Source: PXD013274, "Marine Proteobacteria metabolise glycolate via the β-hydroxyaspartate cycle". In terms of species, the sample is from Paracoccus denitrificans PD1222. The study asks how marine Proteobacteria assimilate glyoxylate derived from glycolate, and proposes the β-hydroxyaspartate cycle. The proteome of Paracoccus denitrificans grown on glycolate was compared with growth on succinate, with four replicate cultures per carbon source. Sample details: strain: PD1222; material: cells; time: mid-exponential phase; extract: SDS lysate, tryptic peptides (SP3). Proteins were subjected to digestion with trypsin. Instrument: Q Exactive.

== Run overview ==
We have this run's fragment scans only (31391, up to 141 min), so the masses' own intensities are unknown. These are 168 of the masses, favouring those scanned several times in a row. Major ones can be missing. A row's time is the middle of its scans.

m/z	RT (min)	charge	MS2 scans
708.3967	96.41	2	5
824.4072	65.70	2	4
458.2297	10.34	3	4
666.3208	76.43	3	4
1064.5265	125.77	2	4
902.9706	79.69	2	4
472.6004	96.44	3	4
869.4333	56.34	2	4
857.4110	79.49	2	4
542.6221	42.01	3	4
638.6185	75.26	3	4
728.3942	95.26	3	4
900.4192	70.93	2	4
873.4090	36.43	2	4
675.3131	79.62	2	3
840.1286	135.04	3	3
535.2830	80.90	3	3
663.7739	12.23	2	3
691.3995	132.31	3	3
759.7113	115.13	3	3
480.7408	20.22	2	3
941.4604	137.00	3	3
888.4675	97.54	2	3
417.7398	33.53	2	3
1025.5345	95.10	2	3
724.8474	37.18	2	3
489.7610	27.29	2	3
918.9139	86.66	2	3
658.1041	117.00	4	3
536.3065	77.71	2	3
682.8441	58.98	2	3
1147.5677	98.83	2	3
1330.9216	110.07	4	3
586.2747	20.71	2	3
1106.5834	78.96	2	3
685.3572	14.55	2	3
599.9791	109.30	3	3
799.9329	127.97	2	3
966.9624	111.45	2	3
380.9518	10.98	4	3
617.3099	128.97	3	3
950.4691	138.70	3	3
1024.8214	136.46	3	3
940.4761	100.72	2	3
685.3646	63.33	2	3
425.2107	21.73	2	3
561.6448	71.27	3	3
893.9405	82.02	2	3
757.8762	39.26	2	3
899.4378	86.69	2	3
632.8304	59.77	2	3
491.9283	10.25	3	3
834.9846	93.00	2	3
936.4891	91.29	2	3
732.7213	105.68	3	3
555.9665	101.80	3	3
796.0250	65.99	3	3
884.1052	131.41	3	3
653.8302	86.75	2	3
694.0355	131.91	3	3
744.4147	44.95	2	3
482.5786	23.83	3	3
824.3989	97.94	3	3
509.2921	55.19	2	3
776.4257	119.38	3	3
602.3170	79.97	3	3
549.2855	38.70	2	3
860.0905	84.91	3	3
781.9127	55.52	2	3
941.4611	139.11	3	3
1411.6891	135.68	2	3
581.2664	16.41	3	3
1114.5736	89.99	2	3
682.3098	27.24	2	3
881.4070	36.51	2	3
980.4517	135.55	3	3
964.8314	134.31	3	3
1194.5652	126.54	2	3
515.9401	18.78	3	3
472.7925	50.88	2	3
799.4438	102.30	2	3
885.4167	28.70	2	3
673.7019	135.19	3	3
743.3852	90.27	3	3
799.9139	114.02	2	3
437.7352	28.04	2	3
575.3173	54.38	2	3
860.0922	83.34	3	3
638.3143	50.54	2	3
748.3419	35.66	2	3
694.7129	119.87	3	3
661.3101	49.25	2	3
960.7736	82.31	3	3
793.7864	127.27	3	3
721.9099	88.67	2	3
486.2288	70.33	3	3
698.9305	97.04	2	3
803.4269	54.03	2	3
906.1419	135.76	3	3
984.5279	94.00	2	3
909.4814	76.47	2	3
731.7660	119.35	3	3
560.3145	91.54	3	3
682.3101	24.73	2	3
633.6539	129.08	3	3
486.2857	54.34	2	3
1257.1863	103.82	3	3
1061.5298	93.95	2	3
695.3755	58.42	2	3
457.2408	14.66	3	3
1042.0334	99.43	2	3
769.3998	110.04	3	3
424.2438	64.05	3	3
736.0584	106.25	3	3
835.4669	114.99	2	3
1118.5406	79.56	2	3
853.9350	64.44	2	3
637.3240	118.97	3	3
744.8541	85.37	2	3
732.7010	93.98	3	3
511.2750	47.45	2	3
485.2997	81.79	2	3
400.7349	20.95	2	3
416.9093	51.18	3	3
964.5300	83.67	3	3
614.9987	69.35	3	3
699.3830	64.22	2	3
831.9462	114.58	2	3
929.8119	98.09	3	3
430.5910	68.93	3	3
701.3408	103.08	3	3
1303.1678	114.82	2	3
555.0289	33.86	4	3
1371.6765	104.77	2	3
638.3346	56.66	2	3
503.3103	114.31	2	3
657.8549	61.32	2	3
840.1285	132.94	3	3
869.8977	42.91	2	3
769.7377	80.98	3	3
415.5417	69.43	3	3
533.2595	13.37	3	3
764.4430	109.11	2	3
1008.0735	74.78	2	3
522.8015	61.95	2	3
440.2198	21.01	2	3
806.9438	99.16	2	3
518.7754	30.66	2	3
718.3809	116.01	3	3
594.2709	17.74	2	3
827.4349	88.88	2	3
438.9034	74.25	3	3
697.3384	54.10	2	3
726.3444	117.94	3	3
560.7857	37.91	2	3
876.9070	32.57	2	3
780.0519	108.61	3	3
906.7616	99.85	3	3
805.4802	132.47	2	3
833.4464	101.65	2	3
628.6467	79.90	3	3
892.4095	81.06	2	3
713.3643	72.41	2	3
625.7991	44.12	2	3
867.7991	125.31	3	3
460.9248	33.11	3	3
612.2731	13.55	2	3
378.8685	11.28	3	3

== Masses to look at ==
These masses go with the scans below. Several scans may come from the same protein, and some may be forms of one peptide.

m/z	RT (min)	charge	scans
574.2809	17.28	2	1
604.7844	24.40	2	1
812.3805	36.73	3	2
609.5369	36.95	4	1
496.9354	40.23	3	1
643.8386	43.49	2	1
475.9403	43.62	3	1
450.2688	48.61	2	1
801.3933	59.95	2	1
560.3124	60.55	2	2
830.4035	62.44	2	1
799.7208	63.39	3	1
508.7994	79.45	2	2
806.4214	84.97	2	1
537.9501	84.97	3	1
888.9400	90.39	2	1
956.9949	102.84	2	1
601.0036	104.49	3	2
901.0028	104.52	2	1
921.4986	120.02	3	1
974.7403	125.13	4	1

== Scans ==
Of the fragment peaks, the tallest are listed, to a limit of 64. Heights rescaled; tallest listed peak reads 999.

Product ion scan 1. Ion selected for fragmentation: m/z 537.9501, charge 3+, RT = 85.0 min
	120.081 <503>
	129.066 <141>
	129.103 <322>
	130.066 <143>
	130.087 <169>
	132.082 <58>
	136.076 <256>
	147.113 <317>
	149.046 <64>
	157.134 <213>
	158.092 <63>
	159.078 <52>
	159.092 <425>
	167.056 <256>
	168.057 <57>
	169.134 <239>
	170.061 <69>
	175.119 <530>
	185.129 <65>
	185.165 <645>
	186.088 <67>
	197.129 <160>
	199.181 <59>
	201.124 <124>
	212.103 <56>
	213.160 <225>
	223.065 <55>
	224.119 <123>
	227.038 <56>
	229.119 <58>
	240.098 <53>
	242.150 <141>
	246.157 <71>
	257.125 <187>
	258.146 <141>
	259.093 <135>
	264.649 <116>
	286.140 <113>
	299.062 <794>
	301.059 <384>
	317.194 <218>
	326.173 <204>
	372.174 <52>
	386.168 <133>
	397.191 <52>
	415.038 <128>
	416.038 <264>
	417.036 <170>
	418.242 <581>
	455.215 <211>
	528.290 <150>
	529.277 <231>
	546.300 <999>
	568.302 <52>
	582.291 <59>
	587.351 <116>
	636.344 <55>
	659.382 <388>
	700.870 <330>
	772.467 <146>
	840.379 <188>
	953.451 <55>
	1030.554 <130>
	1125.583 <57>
Best hit: AGQEPVEELLQTAAR [99%]
Source protein: Beta-lactamase hydrolase-like protein phosphatase-like domain-containing protein (Pden_4024, A1B996)
Interpreted peaks:
m/z 546.300: y5
m/z 418.242: y4
m/z 175.119: y1
m/z 659.382: y6
m/z 529.277: y5-NH3
m/z 317.194: y3
m/z 455.215: int(EPVE)
m/z 326.173: int(EPV)
m/z 840.379: b8
m/z 257.125: b3
m/z 528.290: y5-H2O
m/z 772.467: y7
m/z 129.066: b2
m/z 386.168: b4
m/z 1030.554: y9
m/z 264.649: y5-H2O(2+)
m/z 246.157: y2
m/z 158.092: y1-NH3
m/z 582.291: b6
m/z 953.451: b9
m/z 240.098: b3-NH3
m/z 372.174: int(EEL)
m/z 568.302: int(PVEEL)

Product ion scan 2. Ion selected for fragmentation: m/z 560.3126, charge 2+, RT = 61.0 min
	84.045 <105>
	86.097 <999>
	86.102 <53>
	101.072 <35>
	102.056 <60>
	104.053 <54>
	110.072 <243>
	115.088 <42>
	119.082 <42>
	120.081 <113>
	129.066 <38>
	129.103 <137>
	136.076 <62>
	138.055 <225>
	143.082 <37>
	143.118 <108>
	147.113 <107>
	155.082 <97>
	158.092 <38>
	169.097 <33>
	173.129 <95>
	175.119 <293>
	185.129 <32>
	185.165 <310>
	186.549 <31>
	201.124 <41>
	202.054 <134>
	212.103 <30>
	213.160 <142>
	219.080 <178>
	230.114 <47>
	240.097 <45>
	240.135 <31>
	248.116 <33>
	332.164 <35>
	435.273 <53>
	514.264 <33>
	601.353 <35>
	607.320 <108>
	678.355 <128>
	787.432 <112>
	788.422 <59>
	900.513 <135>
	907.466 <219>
Best hit: LVTQAGDLFR [99%]
Source protein: Chromosome partition protein Smc (smc, A1B5M8)
Interpreted peaks:
m/z 86.097: imm(L/I)
m/z 185.165: a2
m/z 175.119: y1
m/z 907.466: y8
m/z 213.160: b2
m/z 678.355: y6
m/z 120.081: imm(F)
m/z 607.320: y5
m/z 84.045: imm(Q-NH3)
m/z 173.129: int(VT-CO)
m/z 435.273: y3
m/z 230.114: int(TQ)
m/z 201.124: int(VT)
m/z 158.092: y1-NH3
m/z 129.066: int(AG)
m/z 101.072: imm(Q)
m/z 212.103: int(TQ-H2O)

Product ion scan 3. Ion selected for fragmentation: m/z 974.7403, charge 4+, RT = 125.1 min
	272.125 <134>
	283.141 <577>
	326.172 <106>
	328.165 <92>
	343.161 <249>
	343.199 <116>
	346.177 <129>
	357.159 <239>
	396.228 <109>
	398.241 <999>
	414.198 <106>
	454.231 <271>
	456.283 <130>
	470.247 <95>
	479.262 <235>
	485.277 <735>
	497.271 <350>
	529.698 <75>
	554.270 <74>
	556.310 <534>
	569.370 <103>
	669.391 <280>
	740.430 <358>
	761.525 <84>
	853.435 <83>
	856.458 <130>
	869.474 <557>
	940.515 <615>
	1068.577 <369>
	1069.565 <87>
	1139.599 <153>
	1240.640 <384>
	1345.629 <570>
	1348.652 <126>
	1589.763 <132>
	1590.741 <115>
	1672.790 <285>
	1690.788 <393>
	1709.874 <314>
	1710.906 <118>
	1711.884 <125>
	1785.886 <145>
Best hit: AAAEAAGLEYHFNPFTPGQITPQMITAQAEALASPGPK [90%]
Source protein: Beta-lactamase hydrolase-like protein phosphatase-like domain-containing protein (Pden_4024, A1B996)
Interpreted peaks:
m/z 398.241: y4
m/z 485.277: y5
m/z 940.515: y10
m/z 283.141: int(PGQ)
m/z 1345.629: b13
m/z 869.474: y9
m/z 556.310: y6
m/z 1690.788: b16
m/z 1240.640: y13
m/z 1068.577: y11
m/z 740.430: y8
m/z 497.271: int(PGQIT)
m/z 1709.874: y17
m/z 1672.790: b16-H2O
m/z 669.391: y7
m/z 343.161: b4
m/z 357.159: int(PQM)
m/z 1139.599: y12
m/z 272.125: int(AAE)
m/z 1589.763: b15
m/z 346.177: int(PFT)
m/z 343.199: int(QIT)
m/z 396.228: int(PGQI)
m/z 414.198: b5
m/z 470.247: int(PQMI)
m/z 328.165: int(PFT-H2O)

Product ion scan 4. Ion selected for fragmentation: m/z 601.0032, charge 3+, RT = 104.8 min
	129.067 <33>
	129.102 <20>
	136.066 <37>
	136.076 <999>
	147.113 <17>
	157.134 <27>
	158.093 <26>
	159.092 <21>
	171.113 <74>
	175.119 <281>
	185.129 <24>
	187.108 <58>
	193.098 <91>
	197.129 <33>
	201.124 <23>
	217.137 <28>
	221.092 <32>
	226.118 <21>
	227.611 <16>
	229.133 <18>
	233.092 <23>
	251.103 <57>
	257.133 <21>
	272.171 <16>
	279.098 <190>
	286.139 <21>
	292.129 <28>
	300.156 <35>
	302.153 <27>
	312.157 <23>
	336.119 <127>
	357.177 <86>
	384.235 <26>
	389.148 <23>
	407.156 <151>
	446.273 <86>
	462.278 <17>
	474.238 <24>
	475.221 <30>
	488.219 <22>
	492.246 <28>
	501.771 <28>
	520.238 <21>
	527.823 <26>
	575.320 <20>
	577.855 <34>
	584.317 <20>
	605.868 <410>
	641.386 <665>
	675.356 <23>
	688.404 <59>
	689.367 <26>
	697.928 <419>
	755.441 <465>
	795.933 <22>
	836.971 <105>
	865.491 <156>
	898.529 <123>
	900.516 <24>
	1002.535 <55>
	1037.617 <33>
Best hit: AGYDLAGVRPLLESLAR [99%]
Source protein: Beta-lactamase hydrolase-like protein phosphatase-like domain-containing protein (Pden_4024, A1B996)
Interpreted peaks:
m/z 136.076: imm(Y)
m/z 641.386: y12(2+)
m/z 755.441: y14(2+)
m/z 697.928: y13(2+)
m/z 605.868: y11(2+)
m/z 175.119: y1
m/z 279.098: int(YD)
m/z 865.491: y16(2+)
m/z 407.156: b4
m/z 336.119: int(GYD)
m/z 898.529: y8
m/z 836.971: y15(2+)
m/z 193.098: int(GY-CO)
m/z 357.177: int(DLAG)
m/z 446.273: y4
m/z 688.404: y6
m/z 251.103: int(YD-CO)
m/z 300.156: int(DLA)
m/z 129.067: b2
m/z 1037.617: y9-NH3
m/z 221.092: int(GY)
m/z 292.129: b3
m/z 492.246: a5
m/z 157.134: int(LA-CO)
m/z 384.235: int(AGVR)
m/z 158.093: y1-NH3
m/z 527.823: y9(2+)
m/z 185.129: int(LA)
m/z 389.148: b4-H2O
m/z 201.124: int(SL)
m/z 520.238: b5
m/z 575.320: y5
m/z 229.133: y2-NH3

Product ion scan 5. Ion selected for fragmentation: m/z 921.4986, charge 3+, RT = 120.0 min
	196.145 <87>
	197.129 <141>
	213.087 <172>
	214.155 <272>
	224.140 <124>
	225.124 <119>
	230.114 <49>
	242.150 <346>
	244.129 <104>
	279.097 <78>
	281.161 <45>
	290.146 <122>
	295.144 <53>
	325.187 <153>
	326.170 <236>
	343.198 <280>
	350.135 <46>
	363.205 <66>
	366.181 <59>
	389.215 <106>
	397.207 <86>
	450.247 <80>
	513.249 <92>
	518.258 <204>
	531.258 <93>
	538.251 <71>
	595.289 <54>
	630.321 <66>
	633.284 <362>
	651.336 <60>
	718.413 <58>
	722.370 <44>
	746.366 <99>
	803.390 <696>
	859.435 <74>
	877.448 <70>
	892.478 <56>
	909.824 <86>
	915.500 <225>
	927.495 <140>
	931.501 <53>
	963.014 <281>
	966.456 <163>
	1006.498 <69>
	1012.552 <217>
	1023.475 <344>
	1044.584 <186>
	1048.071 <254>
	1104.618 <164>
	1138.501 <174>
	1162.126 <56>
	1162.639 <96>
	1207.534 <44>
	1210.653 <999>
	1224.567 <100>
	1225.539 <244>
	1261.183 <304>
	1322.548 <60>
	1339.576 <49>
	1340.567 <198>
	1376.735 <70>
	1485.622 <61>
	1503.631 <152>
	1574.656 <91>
Best hit: QLTPDLAVAAQIRPEDLPALAEAGFR [90%]
Source protein: Beta-lactamase hydrolase-like protein phosphatase-like domain-containing protein (Pden_4024, A1B996)
Interpreted peaks:
m/z 1210.653: y23(2+)
m/z 242.150: b2
m/z 1261.183: y24(2+)
m/z 963.014: y18(2+)
m/z 343.198: b3
m/z 214.155: a2
m/z 1048.071: y20(2+)
m/z 326.170: b3-NH3
m/z 915.500: precursor-H2O(3+)
m/z 1012.552: y19(2+)
m/z 1044.584: y10
m/z 213.087: int(PD)
m/z 1104.618: y21(2+)
m/z 325.187: b3-H2O
m/z 927.495: y17(2+)
m/z 224.140: b2-H2O
m/z 290.146: y5(2+)
m/z 225.124: b2-NH3
m/z 397.207: int(PDLA)
m/z 450.247: y4
m/z 538.251: b5-NH3
m/z 651.336: b6-NH3
m/z 892.478: b9-NH3
m/z 1162.126: y22(2+)
m/z 931.501: y9
m/z 722.370: b7-NH3

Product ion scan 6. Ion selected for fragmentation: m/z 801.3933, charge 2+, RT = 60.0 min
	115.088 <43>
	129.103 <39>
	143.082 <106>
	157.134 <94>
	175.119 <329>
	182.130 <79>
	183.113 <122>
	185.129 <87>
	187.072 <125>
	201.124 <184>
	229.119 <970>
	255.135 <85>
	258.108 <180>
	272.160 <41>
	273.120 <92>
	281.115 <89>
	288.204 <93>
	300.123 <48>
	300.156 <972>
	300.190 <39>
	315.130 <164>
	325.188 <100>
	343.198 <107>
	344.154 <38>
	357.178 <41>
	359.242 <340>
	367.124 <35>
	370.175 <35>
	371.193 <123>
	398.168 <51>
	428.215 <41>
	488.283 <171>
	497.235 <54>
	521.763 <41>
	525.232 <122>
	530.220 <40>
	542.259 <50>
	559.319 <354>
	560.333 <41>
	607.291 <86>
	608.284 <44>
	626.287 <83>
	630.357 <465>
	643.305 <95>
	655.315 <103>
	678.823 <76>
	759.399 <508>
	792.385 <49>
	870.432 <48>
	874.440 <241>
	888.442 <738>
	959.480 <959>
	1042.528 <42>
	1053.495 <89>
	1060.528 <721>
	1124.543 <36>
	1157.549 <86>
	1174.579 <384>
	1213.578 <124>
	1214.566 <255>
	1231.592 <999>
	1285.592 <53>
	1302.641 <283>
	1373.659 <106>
Best hit: LDAAGNTAEEAAEALR [99%]
Source protein: Chromosome partition protein Smc (smc, A1B5M8)
Interpreted peaks:
m/z 1231.592: y12
m/z 300.156: b3
m/z 229.119: b2
m/z 959.480: y9
m/z 888.442: y8
m/z 1060.528: y10
m/z 759.399: y7
m/z 630.357: y6
m/z 1174.579: y11
m/z 559.319: y5
m/z 359.242: y3
m/z 175.119: y1
m/z 1302.641: y13
m/z 1214.566: y12-NH3
m/z 201.124: a2
m/z 258.108: int(DAA)
m/z 488.283: y4
m/z 315.130: int(DAAG)
m/z 187.072: int(DA)
m/z 1213.578: y12-H2O
m/z 371.193: b4
m/z 525.232: b6-NH3
m/z 343.198: a4
m/z 1373.659: y14
m/z 143.082: int(AA)
m/z 643.305: b7
m/z 157.134: int(AL-CO)
m/z 288.204: y2
m/z 273.120: int(GNT)
m/z 185.129: int(AL)
m/z 1157.549: y11-NH3
m/z 607.291: y12-H2O(2+)
m/z 678.823: y14-NH3(2+)
m/z 1285.592: y13-NH3
m/z 542.259: b6
m/z 792.385: precursor-H2O(2+)
m/z 870.432: y8-H2O
m/z 115.088: int(AA-CO)
m/z 521.763: y10-H2O(2+)
m/z 428.215: b5
m/z 272.160: a3

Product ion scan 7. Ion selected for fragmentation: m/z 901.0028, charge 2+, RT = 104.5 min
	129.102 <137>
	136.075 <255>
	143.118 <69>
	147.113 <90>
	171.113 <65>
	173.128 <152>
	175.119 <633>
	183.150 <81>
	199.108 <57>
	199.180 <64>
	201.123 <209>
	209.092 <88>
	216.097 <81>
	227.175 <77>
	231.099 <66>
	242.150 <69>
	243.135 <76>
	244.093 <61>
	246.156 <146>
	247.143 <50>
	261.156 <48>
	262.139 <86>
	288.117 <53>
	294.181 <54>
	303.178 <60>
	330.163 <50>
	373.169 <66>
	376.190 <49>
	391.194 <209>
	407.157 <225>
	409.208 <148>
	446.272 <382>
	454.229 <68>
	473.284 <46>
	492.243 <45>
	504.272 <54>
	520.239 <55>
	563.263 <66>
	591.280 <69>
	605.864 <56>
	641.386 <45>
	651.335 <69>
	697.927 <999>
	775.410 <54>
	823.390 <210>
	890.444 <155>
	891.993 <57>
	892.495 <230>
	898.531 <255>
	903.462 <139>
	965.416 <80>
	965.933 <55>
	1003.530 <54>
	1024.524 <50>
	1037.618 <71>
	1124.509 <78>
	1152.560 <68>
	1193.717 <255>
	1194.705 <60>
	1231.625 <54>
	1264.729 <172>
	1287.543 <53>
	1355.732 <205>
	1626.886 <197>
The same neutral mass as scan 4, in a different charge state and at about the same time. Shared peaks include scan 4's b4, b5, y1, y4, y8, y11(2+), y12(2+) and y13(2+).
Best hit: AGYDLAGVRPLLESLAR [90%]
Source protein: Beta-lactamase hydrolase-like protein phosphatase-like domain-containing protein (Pden_4024, A1B996)
Interpreted peaks:
m/z 697.927: y13(2+)
m/z 175.119: y1
m/z 446.272: y4
m/z 136.075: imm(Y)
m/z 898.531: y8
m/z 892.495: precursor-NH3(2+)
m/z 407.157: b4
m/z 201.123: int(SL)
m/z 1355.732: b13
m/z 1626.886: b16
m/z 1264.729: y12-NH3
m/z 173.128: int(SL-CO)
m/z 246.156: y2
m/z 903.462: b9
m/z 227.175: int(LL)
m/z 243.135: int(LE)
m/z 1037.618: y9-NH3
m/z 591.280: b6
m/z 242.150: int(LAG)
m/z 199.180: int(LL-CO)
m/z 891.993: precursor-H2O(2+)
m/z 605.864: y11(2+)
m/z 520.239: b5
m/z 330.163: int(LES)
m/z 492.243: a5
m/z 641.386: y12(2+)

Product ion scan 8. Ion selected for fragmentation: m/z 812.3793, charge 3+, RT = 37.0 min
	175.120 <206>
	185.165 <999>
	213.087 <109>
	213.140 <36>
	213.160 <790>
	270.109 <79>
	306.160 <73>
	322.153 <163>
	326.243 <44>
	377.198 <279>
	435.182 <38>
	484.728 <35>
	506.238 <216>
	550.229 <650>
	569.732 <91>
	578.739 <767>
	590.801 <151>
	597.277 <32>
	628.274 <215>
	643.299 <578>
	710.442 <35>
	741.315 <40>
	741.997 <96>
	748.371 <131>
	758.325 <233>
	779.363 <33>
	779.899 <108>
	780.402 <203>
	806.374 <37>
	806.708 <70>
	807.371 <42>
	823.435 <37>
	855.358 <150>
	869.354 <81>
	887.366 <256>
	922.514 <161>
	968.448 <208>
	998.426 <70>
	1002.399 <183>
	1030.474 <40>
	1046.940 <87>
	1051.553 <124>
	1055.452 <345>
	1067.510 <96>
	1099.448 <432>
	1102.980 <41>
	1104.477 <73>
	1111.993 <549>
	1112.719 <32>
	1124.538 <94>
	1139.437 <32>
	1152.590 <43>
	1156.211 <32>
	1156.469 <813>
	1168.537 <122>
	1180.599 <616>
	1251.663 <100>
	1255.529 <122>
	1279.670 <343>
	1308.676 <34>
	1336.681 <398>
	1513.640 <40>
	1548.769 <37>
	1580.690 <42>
Best hit: VLINNRPDEEVGPDEDHEAMR [99%]
Source protein: Beta-lactamase hydrolase-like protein phosphatase-like domain-containing protein (Pden_4024, A1B996)
Interpreted peaks:
m/z 185.165: a2
m/z 1156.469: y10
m/z 213.160: b2
m/z 578.739: y10(2+)
m/z 550.229: y9(2+)
m/z 1180.599: b10
m/z 643.299: y5
m/z 1111.993: y19(2+)
m/z 1099.448: y9
m/z 1336.681: b12
m/z 1055.452: y18(2+)
m/z 1279.670: b11
m/z 377.198: y3
m/z 887.366: y7
m/z 758.325: y6
m/z 506.238: y4
m/z 628.274: y11(2+)
m/z 175.120: y1
m/z 1002.399: y8
m/z 322.153: y5(2+)
m/z 922.514: b8
m/z 590.801: b10(2+)
m/z 1051.553: b9
m/z 1168.537: y20(2+)
m/z 1255.529: y11
m/z 213.087: int(PD)
m/z 569.732: y10-H2O(2+)
m/z 1046.940: y18-NH3(2+)
m/z 869.354: y7-H2O
m/z 270.109: int(GPD)
m/z 306.160: y2
m/z 806.708: precursor-NH3(3+)
m/z 998.426: y17(2+)
m/z 326.243: b3
m/z 1102.980: y19-H2O(2+)
m/z 1513.640: y13
m/z 435.182: y7-H2O(2+)
m/z 806.374: precursor-H2O(3+)
m/z 1548.769: b14
m/z 710.442: b6
m/z 779.363: y20(3+)
m/z 1139.437: y10-NH3

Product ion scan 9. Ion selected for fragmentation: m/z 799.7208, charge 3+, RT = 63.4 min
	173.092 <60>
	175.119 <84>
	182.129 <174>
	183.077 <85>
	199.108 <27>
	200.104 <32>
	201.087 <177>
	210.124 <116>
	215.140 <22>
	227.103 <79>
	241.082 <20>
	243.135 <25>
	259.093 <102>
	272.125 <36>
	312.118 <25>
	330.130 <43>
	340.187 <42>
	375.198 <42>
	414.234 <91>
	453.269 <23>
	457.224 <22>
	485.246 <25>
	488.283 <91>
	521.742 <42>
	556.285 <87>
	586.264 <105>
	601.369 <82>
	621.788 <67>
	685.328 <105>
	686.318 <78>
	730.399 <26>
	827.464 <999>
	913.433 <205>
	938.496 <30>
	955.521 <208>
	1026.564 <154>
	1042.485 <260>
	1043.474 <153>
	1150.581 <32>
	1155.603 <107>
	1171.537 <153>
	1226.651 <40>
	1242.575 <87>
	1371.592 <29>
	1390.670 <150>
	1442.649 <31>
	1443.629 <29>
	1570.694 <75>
Best hit: REQAAEDLEEAEAQPEILAER [99%]
Source protein: Chromosome partition protein Smc (smc, A1B5M8)
Interpreted peaks:
m/z 827.464: y7
m/z 1042.485: b9
m/z 955.521: y8
m/z 913.433: b8
m/z 201.087: int(AE)
m/z 1026.564: y9
m/z 1171.537: b10
m/z 1155.603: y10
m/z 586.264: b10(2+)
m/z 685.328: b6
m/z 259.093: int(EE)
m/z 488.283: y4
m/z 414.234: y7(2+)
m/z 1242.575: b11
m/z 556.285: b5
m/z 183.077: int(AE-H2O)
m/z 175.119: y1
m/z 601.369: y5
m/z 227.103: int(PE)
m/z 686.318: b12(2+)
m/z 1570.694: b14
m/z 621.788: b11(2+)
m/z 173.092: int(AE-CO)
m/z 330.130: int(EEA)
m/z 340.187: int(PEI)
m/z 375.198: y3
m/z 521.742: b9(2+)
m/z 1226.651: y11
m/z 272.125: int(AAE)
m/z 200.104: int(QA)
m/z 1442.649: b13
m/z 938.496: y8-NH3
m/z 1371.592: b12
m/z 199.108: int(PE-CO)
m/z 730.399: y6
m/z 485.246: b4
m/z 312.118: int(EEA-H2O)
m/z 243.135: int(LE)
m/z 453.269: int(PEIL)
m/z 215.140: int(LE-CO)
m/z 457.224: b8(2+)
m/z 241.082: int(EE-H2O)

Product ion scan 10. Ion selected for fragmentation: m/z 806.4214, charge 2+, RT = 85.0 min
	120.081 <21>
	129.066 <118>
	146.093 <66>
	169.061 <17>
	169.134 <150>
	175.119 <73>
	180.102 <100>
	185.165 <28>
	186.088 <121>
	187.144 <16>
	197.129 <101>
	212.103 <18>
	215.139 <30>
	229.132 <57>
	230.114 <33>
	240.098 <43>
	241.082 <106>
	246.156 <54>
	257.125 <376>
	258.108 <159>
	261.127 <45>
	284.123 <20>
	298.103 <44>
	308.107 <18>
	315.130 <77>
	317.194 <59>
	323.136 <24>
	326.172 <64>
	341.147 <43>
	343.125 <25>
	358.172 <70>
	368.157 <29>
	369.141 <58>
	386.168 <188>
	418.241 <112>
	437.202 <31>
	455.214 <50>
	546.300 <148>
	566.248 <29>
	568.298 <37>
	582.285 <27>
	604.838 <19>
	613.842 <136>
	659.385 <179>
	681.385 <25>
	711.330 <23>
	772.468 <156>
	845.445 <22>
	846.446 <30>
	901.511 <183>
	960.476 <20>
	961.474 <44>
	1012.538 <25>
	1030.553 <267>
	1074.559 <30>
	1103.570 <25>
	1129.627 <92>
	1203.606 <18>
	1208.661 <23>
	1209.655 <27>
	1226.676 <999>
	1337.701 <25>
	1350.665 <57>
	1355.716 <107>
Same neutral mass as scan 1, in a different charge state and at about the same time. The peaks in common include scan 1's y1, y2, y3, y4, y5, y6, y7 and y9.
Best hit: AGQEPVEELLQTAAR [99%]
Source protein: Beta-lactamase hydrolase-like protein phosphatase-like domain-containing protein (Pden_4024, A1B996)
Interpreted peaks:
m/z 1226.676: y11
m/z 257.125: b3
m/z 1030.553: y9
m/z 386.168: b4
m/z 901.511: y8
m/z 659.385: y6
m/z 258.108: int(QE)
m/z 772.468: y7
m/z 169.134: int(PV-CO)
m/z 546.300: y5
m/z 613.842: y11(2+)
m/z 186.088: int(GQ)
m/z 129.066: b2
m/z 418.241: y4
m/z 1355.716: y12
m/z 197.129: int(PV)
m/z 1129.627: y10
m/z 315.130: int(GQE)
m/z 175.119: y1
m/z 358.172: a4
m/z 326.172: int(EPV)
m/z 317.194: y3
m/z 369.141: b4-NH3
m/z 229.132: a3
m/z 246.156: y2
m/z 455.214: int(EPVE)
m/z 240.098: b3-NH3
m/z 568.298: int(PVEEL)
m/z 230.114: int(QT)
m/z 368.157: b4-H2O
m/z 1209.655: y11-NH3
m/z 582.285: b6
m/z 1337.701: y12-H2O
m/z 681.385: int(PVEELL)
m/z 1012.538: y9-H2O
m/z 1208.661: y11-H2O
m/z 711.330: b7
m/z 604.838: y11-H2O(2+)
m/z 212.103: int(QT-H2O)

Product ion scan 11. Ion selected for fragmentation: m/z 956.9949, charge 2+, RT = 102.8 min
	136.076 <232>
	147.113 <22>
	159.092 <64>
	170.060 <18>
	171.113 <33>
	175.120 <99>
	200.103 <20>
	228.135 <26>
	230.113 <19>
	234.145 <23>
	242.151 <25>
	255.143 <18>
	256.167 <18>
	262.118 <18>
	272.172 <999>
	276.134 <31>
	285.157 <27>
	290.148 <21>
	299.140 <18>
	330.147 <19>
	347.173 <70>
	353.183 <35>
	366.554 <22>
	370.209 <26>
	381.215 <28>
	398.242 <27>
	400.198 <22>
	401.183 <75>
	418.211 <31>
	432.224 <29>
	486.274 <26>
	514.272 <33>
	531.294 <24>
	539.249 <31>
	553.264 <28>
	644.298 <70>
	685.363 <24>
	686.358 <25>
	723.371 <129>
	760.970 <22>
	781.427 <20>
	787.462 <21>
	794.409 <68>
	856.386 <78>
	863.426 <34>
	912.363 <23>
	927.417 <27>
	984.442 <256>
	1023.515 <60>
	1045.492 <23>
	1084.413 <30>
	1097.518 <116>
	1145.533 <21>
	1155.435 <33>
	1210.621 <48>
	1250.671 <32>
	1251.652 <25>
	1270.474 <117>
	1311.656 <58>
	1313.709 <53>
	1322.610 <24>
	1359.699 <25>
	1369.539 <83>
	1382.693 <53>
Best hit: QFAALATLIGAPDAADDPR [99%]
Source protein: L-carnitine dehydratase/bile acid-inducible protein F (Pden_0713, A1AZY1)
Interpreted peaks:
m/z 272.172: y2
m/z 984.442: y10
m/z 1097.518: y11
m/z 175.120: y1
m/z 856.386: y8
m/z 401.183: b4-NH3
m/z 347.173: b3
m/z 644.298: y6
m/z 1311.656: y13
m/z 1382.693: y14
m/z 1210.621: y12
m/z 514.272: b5-NH3
m/z 418.211: b4
m/z 276.134: b2
m/z 927.417: y9
m/z 242.151: int(IGA)
m/z 686.358: b7-NH3
m/z 685.363: b7-H2O
m/z 531.294: b5
m/z 400.198: b4-H2O
m/z 290.148: int(FAA)
m/z 330.147: b3-NH3
m/z 256.167: int(AAL)
m/z 255.143: y2-NH3
Probable co-eluting peptide: IGLNFVDAGDEEDGYDGK [z=2] - y1 147.113, b2 171.113, b4 398.242, y5 539.249, y8 912.363, y10 1084.413, y12 1270.474, y13 1369.539

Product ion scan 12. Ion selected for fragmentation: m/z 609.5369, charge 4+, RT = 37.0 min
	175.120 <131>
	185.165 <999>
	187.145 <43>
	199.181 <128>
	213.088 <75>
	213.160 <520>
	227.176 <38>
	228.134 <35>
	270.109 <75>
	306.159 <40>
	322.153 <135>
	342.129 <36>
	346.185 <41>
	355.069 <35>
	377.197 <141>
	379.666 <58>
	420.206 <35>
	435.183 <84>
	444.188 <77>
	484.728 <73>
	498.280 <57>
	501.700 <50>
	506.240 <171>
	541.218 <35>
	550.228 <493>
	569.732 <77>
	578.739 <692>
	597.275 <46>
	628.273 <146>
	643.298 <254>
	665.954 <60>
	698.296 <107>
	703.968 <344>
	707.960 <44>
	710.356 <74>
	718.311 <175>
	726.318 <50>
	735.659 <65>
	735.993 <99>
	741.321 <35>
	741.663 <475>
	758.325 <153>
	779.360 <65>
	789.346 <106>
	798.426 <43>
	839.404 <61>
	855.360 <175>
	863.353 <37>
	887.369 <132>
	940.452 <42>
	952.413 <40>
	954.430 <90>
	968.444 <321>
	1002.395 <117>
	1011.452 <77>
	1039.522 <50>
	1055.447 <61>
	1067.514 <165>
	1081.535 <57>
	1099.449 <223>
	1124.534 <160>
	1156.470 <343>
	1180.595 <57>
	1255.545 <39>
The same neutral mass as scan 8, in a different charge state and at about the same time. Shared peaks include scan 8's y9, y9(2+), y10, y10(2+), y11, y11(2+), y18(2+) and y20(3+).
Best hit: VLINNRPDEEVGPDEDHEAMR [99%]
Source protein: Beta-lactamase hydrolase-like protein phosphatase-like domain-containing protein (Pden_4024, A1B996)
Interpreted peaks:
m/z 185.165: a2
m/z 578.739: y10(2+)
m/z 213.160: b2
m/z 550.228: y9(2+)
m/z 741.663: y19(3+)
m/z 703.968: y18(3+)
m/z 1156.470: y10
m/z 643.298: y5
m/z 1099.449: y9
m/z 506.240: y4
m/z 758.325: y6
m/z 628.273: y11(2+)
m/z 377.197: y3
m/z 322.153: y5(2+)
m/z 887.369: y7
m/z 175.120: y1
m/z 199.181: int(LI-CO)
m/z 1002.395: y8
m/z 435.183: y7-H2O(2+)
m/z 444.188: y7(2+)
m/z 569.732: y10-H2O(2+)
m/z 213.088: int(PD)
m/z 270.109: int(GPD)
m/z 779.360: y20(3+)
m/z 839.404: b15(2+)
m/z 1055.447: y18(2+)
m/z 665.954: y17(3+)
m/z 379.666: y6(2+)
m/z 1180.595: b10
m/z 498.280: int(INNR)
m/z 501.700: y8(2+)
m/z 306.159: y2
m/z 1255.545: y11
m/z 227.176: int(LI)
m/z 863.353: y15(2+)
m/z 342.129: int(PDE)
m/z 541.218: y9-H2O(2+)
m/z 228.134: int(IN)

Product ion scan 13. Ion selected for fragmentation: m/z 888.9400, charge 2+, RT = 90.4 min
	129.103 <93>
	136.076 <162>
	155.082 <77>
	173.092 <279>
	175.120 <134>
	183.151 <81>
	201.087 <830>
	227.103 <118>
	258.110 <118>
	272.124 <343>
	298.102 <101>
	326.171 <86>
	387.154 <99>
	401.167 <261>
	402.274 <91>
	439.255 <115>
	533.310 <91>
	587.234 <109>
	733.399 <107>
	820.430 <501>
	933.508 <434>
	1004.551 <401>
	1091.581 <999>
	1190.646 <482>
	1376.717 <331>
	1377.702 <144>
Best hit: AEAEGEVSALSAEMAALK [99%]
Source protein: Chromosome partition protein Smc (smc, A1B5M8)
Interpreted peaks:
m/z 1091.581: y11
m/z 201.087: b2
m/z 820.430: y8
m/z 1190.646: y12
m/z 933.508: y9
m/z 1004.551: y10
m/z 272.124: b3
m/z 1376.717: y14
m/z 173.092: a2
m/z 401.167: b4
m/z 258.110: int(AEG)
m/z 587.234: b6
m/z 733.399: y7
m/z 387.154: int(EAEG)
m/z 129.103: y1-H2O
m/z 402.274: y4
m/z 533.310: y5

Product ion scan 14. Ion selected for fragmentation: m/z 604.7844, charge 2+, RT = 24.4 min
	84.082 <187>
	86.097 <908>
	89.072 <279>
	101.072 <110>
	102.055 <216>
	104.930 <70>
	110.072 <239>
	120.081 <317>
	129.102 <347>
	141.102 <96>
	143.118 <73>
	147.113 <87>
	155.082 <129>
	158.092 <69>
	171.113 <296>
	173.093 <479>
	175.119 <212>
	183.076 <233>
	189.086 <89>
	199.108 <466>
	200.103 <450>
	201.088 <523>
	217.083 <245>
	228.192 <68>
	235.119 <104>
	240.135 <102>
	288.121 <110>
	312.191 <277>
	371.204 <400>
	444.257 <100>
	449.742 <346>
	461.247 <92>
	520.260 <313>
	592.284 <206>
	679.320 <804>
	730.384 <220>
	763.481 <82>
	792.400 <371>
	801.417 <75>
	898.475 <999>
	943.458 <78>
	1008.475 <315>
Best hit: AESELSMAQSR [99%]
Source protein: Chromosome partition protein Smc (smc, A1B5M8)
Interpreted peaks:
m/z 86.097: imm(L/I)
m/z 679.320: y6
m/z 201.088: b2
m/z 173.093: a2
m/z 792.400: y7
m/z 1008.475: y9
m/z 183.076: b2-H2O
m/z 102.055: imm(E)
m/z 175.119: y1
m/z 592.284: y5
m/z 101.072: imm(Q)
m/z 288.121: b3
m/z 461.247: y4
m/z 158.092: y1-NH3
Probable co-eluting peptide: TPLPAASQPATR [z=2] - b2 199.108, b3 312.191, y4 444.257, y7 730.384, y8 801.417, y9 898.475

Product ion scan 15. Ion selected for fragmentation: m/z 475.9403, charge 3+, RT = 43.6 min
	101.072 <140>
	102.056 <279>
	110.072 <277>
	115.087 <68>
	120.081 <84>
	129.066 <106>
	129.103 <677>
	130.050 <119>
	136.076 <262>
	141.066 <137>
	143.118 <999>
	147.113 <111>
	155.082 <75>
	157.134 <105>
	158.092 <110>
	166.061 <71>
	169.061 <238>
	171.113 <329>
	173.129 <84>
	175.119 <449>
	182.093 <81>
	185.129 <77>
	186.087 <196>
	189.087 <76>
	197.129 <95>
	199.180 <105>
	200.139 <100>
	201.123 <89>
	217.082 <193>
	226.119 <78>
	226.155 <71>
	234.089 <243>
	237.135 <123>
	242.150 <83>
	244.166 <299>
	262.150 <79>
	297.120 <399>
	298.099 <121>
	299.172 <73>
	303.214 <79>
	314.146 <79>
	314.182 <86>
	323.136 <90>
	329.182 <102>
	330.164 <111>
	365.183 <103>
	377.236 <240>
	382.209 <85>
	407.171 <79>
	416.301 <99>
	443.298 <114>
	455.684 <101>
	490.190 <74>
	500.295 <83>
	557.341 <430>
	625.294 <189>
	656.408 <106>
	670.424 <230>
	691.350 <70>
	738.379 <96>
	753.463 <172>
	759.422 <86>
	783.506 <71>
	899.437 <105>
Best hit: QGQISELINAKPK [99%]
Source protein: Chromosome partition protein Smc (smc, A1B5M8)
Interpreted peaks:
m/z 129.103: y1-H2O
m/z 557.341: y5
m/z 297.120: b3-NH3
m/z 244.166: y2
m/z 102.056: imm(E)
m/z 169.061: b2-NH3
m/z 670.424: y6
m/z 186.087: b2
m/z 625.294: b6-H2O
m/z 101.072: a1
m/z 443.298: y4
m/z 330.164: int(ISE)
m/z 147.113: y1
m/z 158.092: a2
m/z 329.182: int(QIS)
m/z 738.379: b7-H2O
m/z 314.182: int(NAK)
m/z 500.295: y9(2+)
m/z 314.146: b3
m/z 299.172: int(GQI)
m/z 226.155: y2-H2O
m/z 783.506: y7

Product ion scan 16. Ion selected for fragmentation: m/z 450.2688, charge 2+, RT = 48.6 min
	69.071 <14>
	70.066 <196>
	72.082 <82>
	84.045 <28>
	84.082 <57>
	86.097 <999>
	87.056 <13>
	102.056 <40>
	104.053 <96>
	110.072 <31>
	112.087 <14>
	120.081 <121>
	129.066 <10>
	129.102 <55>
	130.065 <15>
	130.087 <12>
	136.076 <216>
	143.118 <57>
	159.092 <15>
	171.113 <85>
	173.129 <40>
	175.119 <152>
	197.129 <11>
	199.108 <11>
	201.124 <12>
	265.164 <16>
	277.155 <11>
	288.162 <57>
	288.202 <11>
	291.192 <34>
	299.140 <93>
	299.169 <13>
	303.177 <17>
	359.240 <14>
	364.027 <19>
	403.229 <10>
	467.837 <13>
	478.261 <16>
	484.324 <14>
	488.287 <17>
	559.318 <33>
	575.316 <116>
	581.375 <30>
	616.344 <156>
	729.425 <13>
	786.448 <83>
Best hit: LGLGAEALR [99%]
Source protein: L-carnitine dehydratase/bile acid-inducible protein F (Pden_0713, A1AZY1)
Interpreted peaks:
m/z 86.097: imm(L/I)
m/z 616.344: y6
m/z 175.119: y1
m/z 171.113: b2
m/z 786.448: y8
m/z 143.118: a2
m/z 102.056: imm(E)
m/z 559.318: y5
m/z 84.045: imm(E-H2O)
m/z 488.287: y4
m/z 359.240: y3
m/z 112.087: imm(R-NH3)
m/z 729.425: y7
m/z 299.169: int(GLGA)
m/z 288.202: y2
m/z 129.066: int(GA)

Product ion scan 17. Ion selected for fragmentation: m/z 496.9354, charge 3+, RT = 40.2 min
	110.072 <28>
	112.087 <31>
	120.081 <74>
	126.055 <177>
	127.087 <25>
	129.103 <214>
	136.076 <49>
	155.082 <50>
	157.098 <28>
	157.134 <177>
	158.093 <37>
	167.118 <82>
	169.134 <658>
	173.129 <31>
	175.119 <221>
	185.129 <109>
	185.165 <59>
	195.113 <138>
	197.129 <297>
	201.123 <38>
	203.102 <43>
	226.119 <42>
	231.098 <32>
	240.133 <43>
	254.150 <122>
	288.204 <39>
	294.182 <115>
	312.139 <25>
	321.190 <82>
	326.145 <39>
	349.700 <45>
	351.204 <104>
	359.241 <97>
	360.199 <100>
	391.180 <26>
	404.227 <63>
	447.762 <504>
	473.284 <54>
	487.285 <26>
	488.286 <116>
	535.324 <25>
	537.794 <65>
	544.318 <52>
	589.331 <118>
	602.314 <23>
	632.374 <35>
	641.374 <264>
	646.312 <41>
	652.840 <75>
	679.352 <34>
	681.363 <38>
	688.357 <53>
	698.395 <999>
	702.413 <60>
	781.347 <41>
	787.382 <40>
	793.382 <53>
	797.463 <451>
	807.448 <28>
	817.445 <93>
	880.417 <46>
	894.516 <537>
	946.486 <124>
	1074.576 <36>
Best hit: LATEKEDLTEAIR [99%]
Source protein: Chromosome partition protein Smc (smc, A1B5M8)
Interpreted peaks:
m/z 175.119: y1
m/z 157.134: a2
m/z 946.486: y8
m/z 589.331: y5
m/z 488.286: y4
m/z 185.129: b2
m/z 359.241: y3
m/z 817.445: y7
m/z 167.118: b2-H2O
m/z 652.840: y11(2+)
m/z 537.794: y9(2+)
m/z 702.413: y6
m/z 688.357: y12(2+)
m/z 787.382: b7
m/z 288.204: y2
m/z 158.093: y1-NH3
m/z 1074.576: y9
m/z 679.352: y12-H2O(2+)
m/z 112.087: imm(R-NH3)
m/z 602.314: y10(2+)

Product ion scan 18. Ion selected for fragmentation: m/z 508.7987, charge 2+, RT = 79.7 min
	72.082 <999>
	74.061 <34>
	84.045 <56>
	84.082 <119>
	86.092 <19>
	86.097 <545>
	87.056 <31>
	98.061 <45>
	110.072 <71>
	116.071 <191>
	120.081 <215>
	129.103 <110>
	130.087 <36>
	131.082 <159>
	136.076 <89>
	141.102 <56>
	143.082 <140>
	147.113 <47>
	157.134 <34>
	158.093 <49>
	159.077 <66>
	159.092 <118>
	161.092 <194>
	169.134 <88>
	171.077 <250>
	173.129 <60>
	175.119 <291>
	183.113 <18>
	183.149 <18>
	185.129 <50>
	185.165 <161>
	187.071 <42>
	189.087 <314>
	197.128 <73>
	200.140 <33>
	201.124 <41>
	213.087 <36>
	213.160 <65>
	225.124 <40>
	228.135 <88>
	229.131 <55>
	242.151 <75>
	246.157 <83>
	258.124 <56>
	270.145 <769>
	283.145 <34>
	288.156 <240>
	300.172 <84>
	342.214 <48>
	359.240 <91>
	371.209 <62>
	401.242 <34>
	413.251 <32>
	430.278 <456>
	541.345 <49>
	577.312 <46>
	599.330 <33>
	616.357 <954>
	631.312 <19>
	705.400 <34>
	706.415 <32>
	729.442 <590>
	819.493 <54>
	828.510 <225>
Best hit: STVLWALAR [99%]
Source protein: Beta-lactamase hydrolase-like protein phosphatase-like domain-containing protein (Pden_4024, A1B996)
Interpreted peaks:
m/z 72.082: imm(V)
m/z 616.357: y5
m/z 270.145: b3-H2O
m/z 729.442: y6
m/z 86.097: imm(L/I)
m/z 430.278: y4
m/z 189.087: b2
m/z 175.119: y1
m/z 171.077: b2-H2O
m/z 288.156: b3
m/z 828.510: y7
m/z 161.092: a2
m/z 185.165: int(VL-CO)
m/z 159.092: imm(W)
m/z 359.240: y3
m/z 300.172: y5-NH3(2+)
m/z 246.157: y2
m/z 213.160: int(VL)
m/z 371.209: int(LWA)
m/z 173.129: int(TV-CO)
m/z 258.124: int(WA)
m/z 229.131: y2-NH3
m/z 185.129: int(AL)
m/z 158.093: y1-NH3
m/z 342.214: y3-NH3
m/z 201.124: int(TV)
m/z 74.061: imm(T)
m/z 157.134: int(AL-CO)
m/z 401.242: b4
m/z 599.330: y5-NH3
m/z 413.251: y4-NH3
m/z 183.113: int(TV-H2O)

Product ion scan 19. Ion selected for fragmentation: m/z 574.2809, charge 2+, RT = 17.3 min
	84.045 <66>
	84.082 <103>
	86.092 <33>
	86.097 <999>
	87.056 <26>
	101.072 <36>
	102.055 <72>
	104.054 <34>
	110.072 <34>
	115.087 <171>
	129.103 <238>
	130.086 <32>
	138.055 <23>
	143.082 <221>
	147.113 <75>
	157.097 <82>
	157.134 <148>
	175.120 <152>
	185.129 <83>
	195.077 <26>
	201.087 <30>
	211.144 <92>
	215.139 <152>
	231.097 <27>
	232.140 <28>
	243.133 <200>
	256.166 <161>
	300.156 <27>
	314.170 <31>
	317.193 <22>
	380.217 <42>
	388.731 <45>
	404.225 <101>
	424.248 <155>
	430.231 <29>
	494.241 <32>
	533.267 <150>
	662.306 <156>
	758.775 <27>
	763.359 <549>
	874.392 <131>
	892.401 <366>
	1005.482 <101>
Best hit: AALETEESAAR [99%]
Source protein: Chromosome partition protein Smc (smc, A1B5M8)
Interpreted peaks:
m/z 86.097: imm(L/I)
m/z 763.359: y7
m/z 892.401: y8
m/z 143.082: b2
m/z 243.133: int(LE)
m/z 115.087: a2
m/z 256.166: b3
m/z 662.306: y6
m/z 215.139: int(LE-CO)
m/z 175.120: y1
m/z 533.267: y5
m/z 157.134: int(AL-CO)
m/z 874.392: y8-H2O
m/z 404.225: y4
m/z 1005.482: y9
m/z 185.129: int(AL)
m/z 102.055: imm(E)
m/z 84.045: imm(E-H2O)
m/z 494.241: y9-H2O(2+)
m/z 314.170: int(ALE)
m/z 231.097: int(ET)
m/z 317.193: y3

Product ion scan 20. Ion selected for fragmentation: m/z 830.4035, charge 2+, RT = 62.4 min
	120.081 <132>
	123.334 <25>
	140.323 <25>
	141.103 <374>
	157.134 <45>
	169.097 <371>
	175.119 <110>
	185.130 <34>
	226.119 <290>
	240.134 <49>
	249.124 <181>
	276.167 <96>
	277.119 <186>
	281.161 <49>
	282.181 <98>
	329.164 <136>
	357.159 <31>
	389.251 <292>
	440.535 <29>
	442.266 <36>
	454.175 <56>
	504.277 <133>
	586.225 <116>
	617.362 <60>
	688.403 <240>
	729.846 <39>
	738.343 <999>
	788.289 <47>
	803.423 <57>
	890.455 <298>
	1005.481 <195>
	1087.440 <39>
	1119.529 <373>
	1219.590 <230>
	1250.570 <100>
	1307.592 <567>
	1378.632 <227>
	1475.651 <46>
Best hit: LAPAGMNDSDALDITR [99%]
Source protein: Chromosome partition protein Smc (smc, A1B5M8)
Interpreted peaks:
m/z 738.343: y14(2+)
m/z 1307.592: y12
m/z 141.103: int(AP-CO)
m/z 1119.529: y10
m/z 169.097: int(AP)
m/z 890.455: y8
m/z 389.251: y3
m/z 226.119: int(PAG)
m/z 688.403: y6
m/z 1378.632: y13
m/z 1005.481: y9
m/z 504.277: y4
m/z 586.225: int(PAGMND)
m/z 175.119: y1
m/z 1250.570: y11
m/z 282.181: b3
m/z 276.167: y2
m/z 617.362: y5
m/z 803.423: y7
m/z 240.134: int(APA)
m/z 157.134: a2
m/z 185.130: b2
m/z 357.159: int(PAGM)

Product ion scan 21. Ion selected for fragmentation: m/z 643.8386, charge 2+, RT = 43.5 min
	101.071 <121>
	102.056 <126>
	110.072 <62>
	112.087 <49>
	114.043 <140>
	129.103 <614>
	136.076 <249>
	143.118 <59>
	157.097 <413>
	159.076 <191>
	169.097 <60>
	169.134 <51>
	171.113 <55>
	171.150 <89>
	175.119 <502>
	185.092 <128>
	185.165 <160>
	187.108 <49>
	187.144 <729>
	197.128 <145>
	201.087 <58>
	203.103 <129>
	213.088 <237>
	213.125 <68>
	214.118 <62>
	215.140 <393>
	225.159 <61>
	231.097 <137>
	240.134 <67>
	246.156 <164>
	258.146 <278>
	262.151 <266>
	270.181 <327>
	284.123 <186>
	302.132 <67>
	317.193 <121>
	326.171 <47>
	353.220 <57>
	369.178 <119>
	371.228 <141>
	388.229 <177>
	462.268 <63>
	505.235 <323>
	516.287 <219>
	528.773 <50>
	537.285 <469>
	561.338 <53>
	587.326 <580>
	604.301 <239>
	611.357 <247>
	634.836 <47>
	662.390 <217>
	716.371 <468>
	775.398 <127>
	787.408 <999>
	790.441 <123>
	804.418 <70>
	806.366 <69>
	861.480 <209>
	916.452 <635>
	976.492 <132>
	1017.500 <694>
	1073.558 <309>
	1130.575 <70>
Best hit: GVLTEAEAQAAAR [99%]
Source protein: Chromosome partition protein Smc (smc, A1B5M8)
Interpreted peaks:
m/z 787.408: y8
m/z 1017.500: y10
m/z 916.452: y9
m/z 129.103: a2
m/z 587.326: y6
m/z 175.119: y1
m/z 716.371: y7
m/z 157.097: b2
m/z 270.181: b3
m/z 213.088: int(TE-H2O)
m/z 516.287: y5
m/z 388.229: y4
m/z 246.156: y2
m/z 371.228: b4
m/z 231.097: int(TE)
m/z 203.103: int(TE-CO)
m/z 102.056: imm(E)
m/z 101.071: imm(Q)
m/z 317.193: y3
m/z 1130.575: y11
m/z 214.118: int(AAA)
m/z 201.087: int(EA)
m/z 353.220: b4-H2O
m/z 112.087: imm(R-NH3)
m/z 634.836: precursor-H2O(2+)
Probable co-eluting peptide: TLPDAQTVTSVR [z=2] - b2 215.140, y4 462.268, y5 561.338, y7 790.441, y8 861.480, y10 1073.558

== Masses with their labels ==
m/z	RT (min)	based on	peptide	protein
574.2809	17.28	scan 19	AALETEESAAR	smc
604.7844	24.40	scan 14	AESELSMAQSR	smc
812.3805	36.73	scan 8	VLINNRPDEEVGPDEDHEAMR	Beta-lactamase hydrolase-like protein phosphatase-like domain-containing protein (A1B996)
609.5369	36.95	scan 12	VLINNRPDEEVGPDEDHEAMR	Beta-lactamase hydrolase-like protein phosphatase-like domain-containing protein (A1B996)
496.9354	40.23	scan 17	LATEKEDLTEAIR	smc
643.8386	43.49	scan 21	GVLTEAEAQAAAR	smc
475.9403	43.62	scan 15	QGQISELINAKPK	smc
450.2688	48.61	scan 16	LGLGAEALR	L-carnitine dehydratase/bile acid-inducible protein F (A1AZY1)
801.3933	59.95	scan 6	LDAAGNTAEEAAEALR	smc
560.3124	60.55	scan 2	LVTQAGDLFR	smc
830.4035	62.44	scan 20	LAPAGMNDSDALDITR	smc
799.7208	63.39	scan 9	REQAAEDLEEAEAQPEILAER	smc
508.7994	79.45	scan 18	STVLWALAR	Beta-lactamase hydrolase-like protein phosphatase-like domain-containing protein (A1B996)
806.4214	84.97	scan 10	AGQEPVEELLQTAAR	Beta-lactamase hydrolase-like protein phosphatase-like domain-containing protein (A1B996)
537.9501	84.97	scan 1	AGQEPVEELLQTAAR	Beta-lactamase hydrolase-like protein phosphatase-like domain-containing protein (A1B996)
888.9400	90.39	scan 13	AEAEGEVSALSAEMAALK	smc
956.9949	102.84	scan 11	QFAALATLIGAPDAADDPR	L-carnitine dehydratase/bile acid-inducible protein F (A1AZY1)
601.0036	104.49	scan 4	AGYDLAGVRPLLESLAR	Beta-lactamase hydrolase-like protein phosphatase-like domain-containing protein (A1B996)
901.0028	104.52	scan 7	AGYDLAGVRPLLESLAR	Beta-lactamase hydrolase-like protein phosphatase-like domain-containing protein (A1B996)
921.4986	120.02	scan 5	QLTPDLAVAAQIRPEDLPALAEAGFR	Beta-lactamase hydrolase-like protein phosphatase-like domain-containing protein (A1B996)
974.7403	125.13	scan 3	AAAEAAGLEYHFNPFTPGQITPQMITAQAEALASPGPK	Beta-lactamase hydrolase-like protein phosphatase-like domain-containing protein (A1B996)

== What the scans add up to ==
- Scans 1, 3, 4, 5, 7, 8, 10, 12 and 18: 6 peptides of Beta-lactamase hydrolase-like protein phosphatase-like domain-containing protein (Pden_4024, A1B996). These scans cover residues 19-103 and 113-153 of its 156 residues.
- Scans 2, 6, 9, 13, 14, 15, 17, 19, 20 and 21: 10 peptides of Chromosome partition protein Smc (smc, A1B5M8). These scans cover residues 110-125, 166-178, 383-398, 489-499, 503-520, 623-632, 716-726, 831-851, 853-865 and 983-995 of its 1167 residues.
- Scans 11 and 16: 2 peptides of L-carnitine dehydratase/bile acid-inducible protein F (Pden_0713, A1AZY1). These scans cover residues 102-110 and 251-269 of its 382 residues.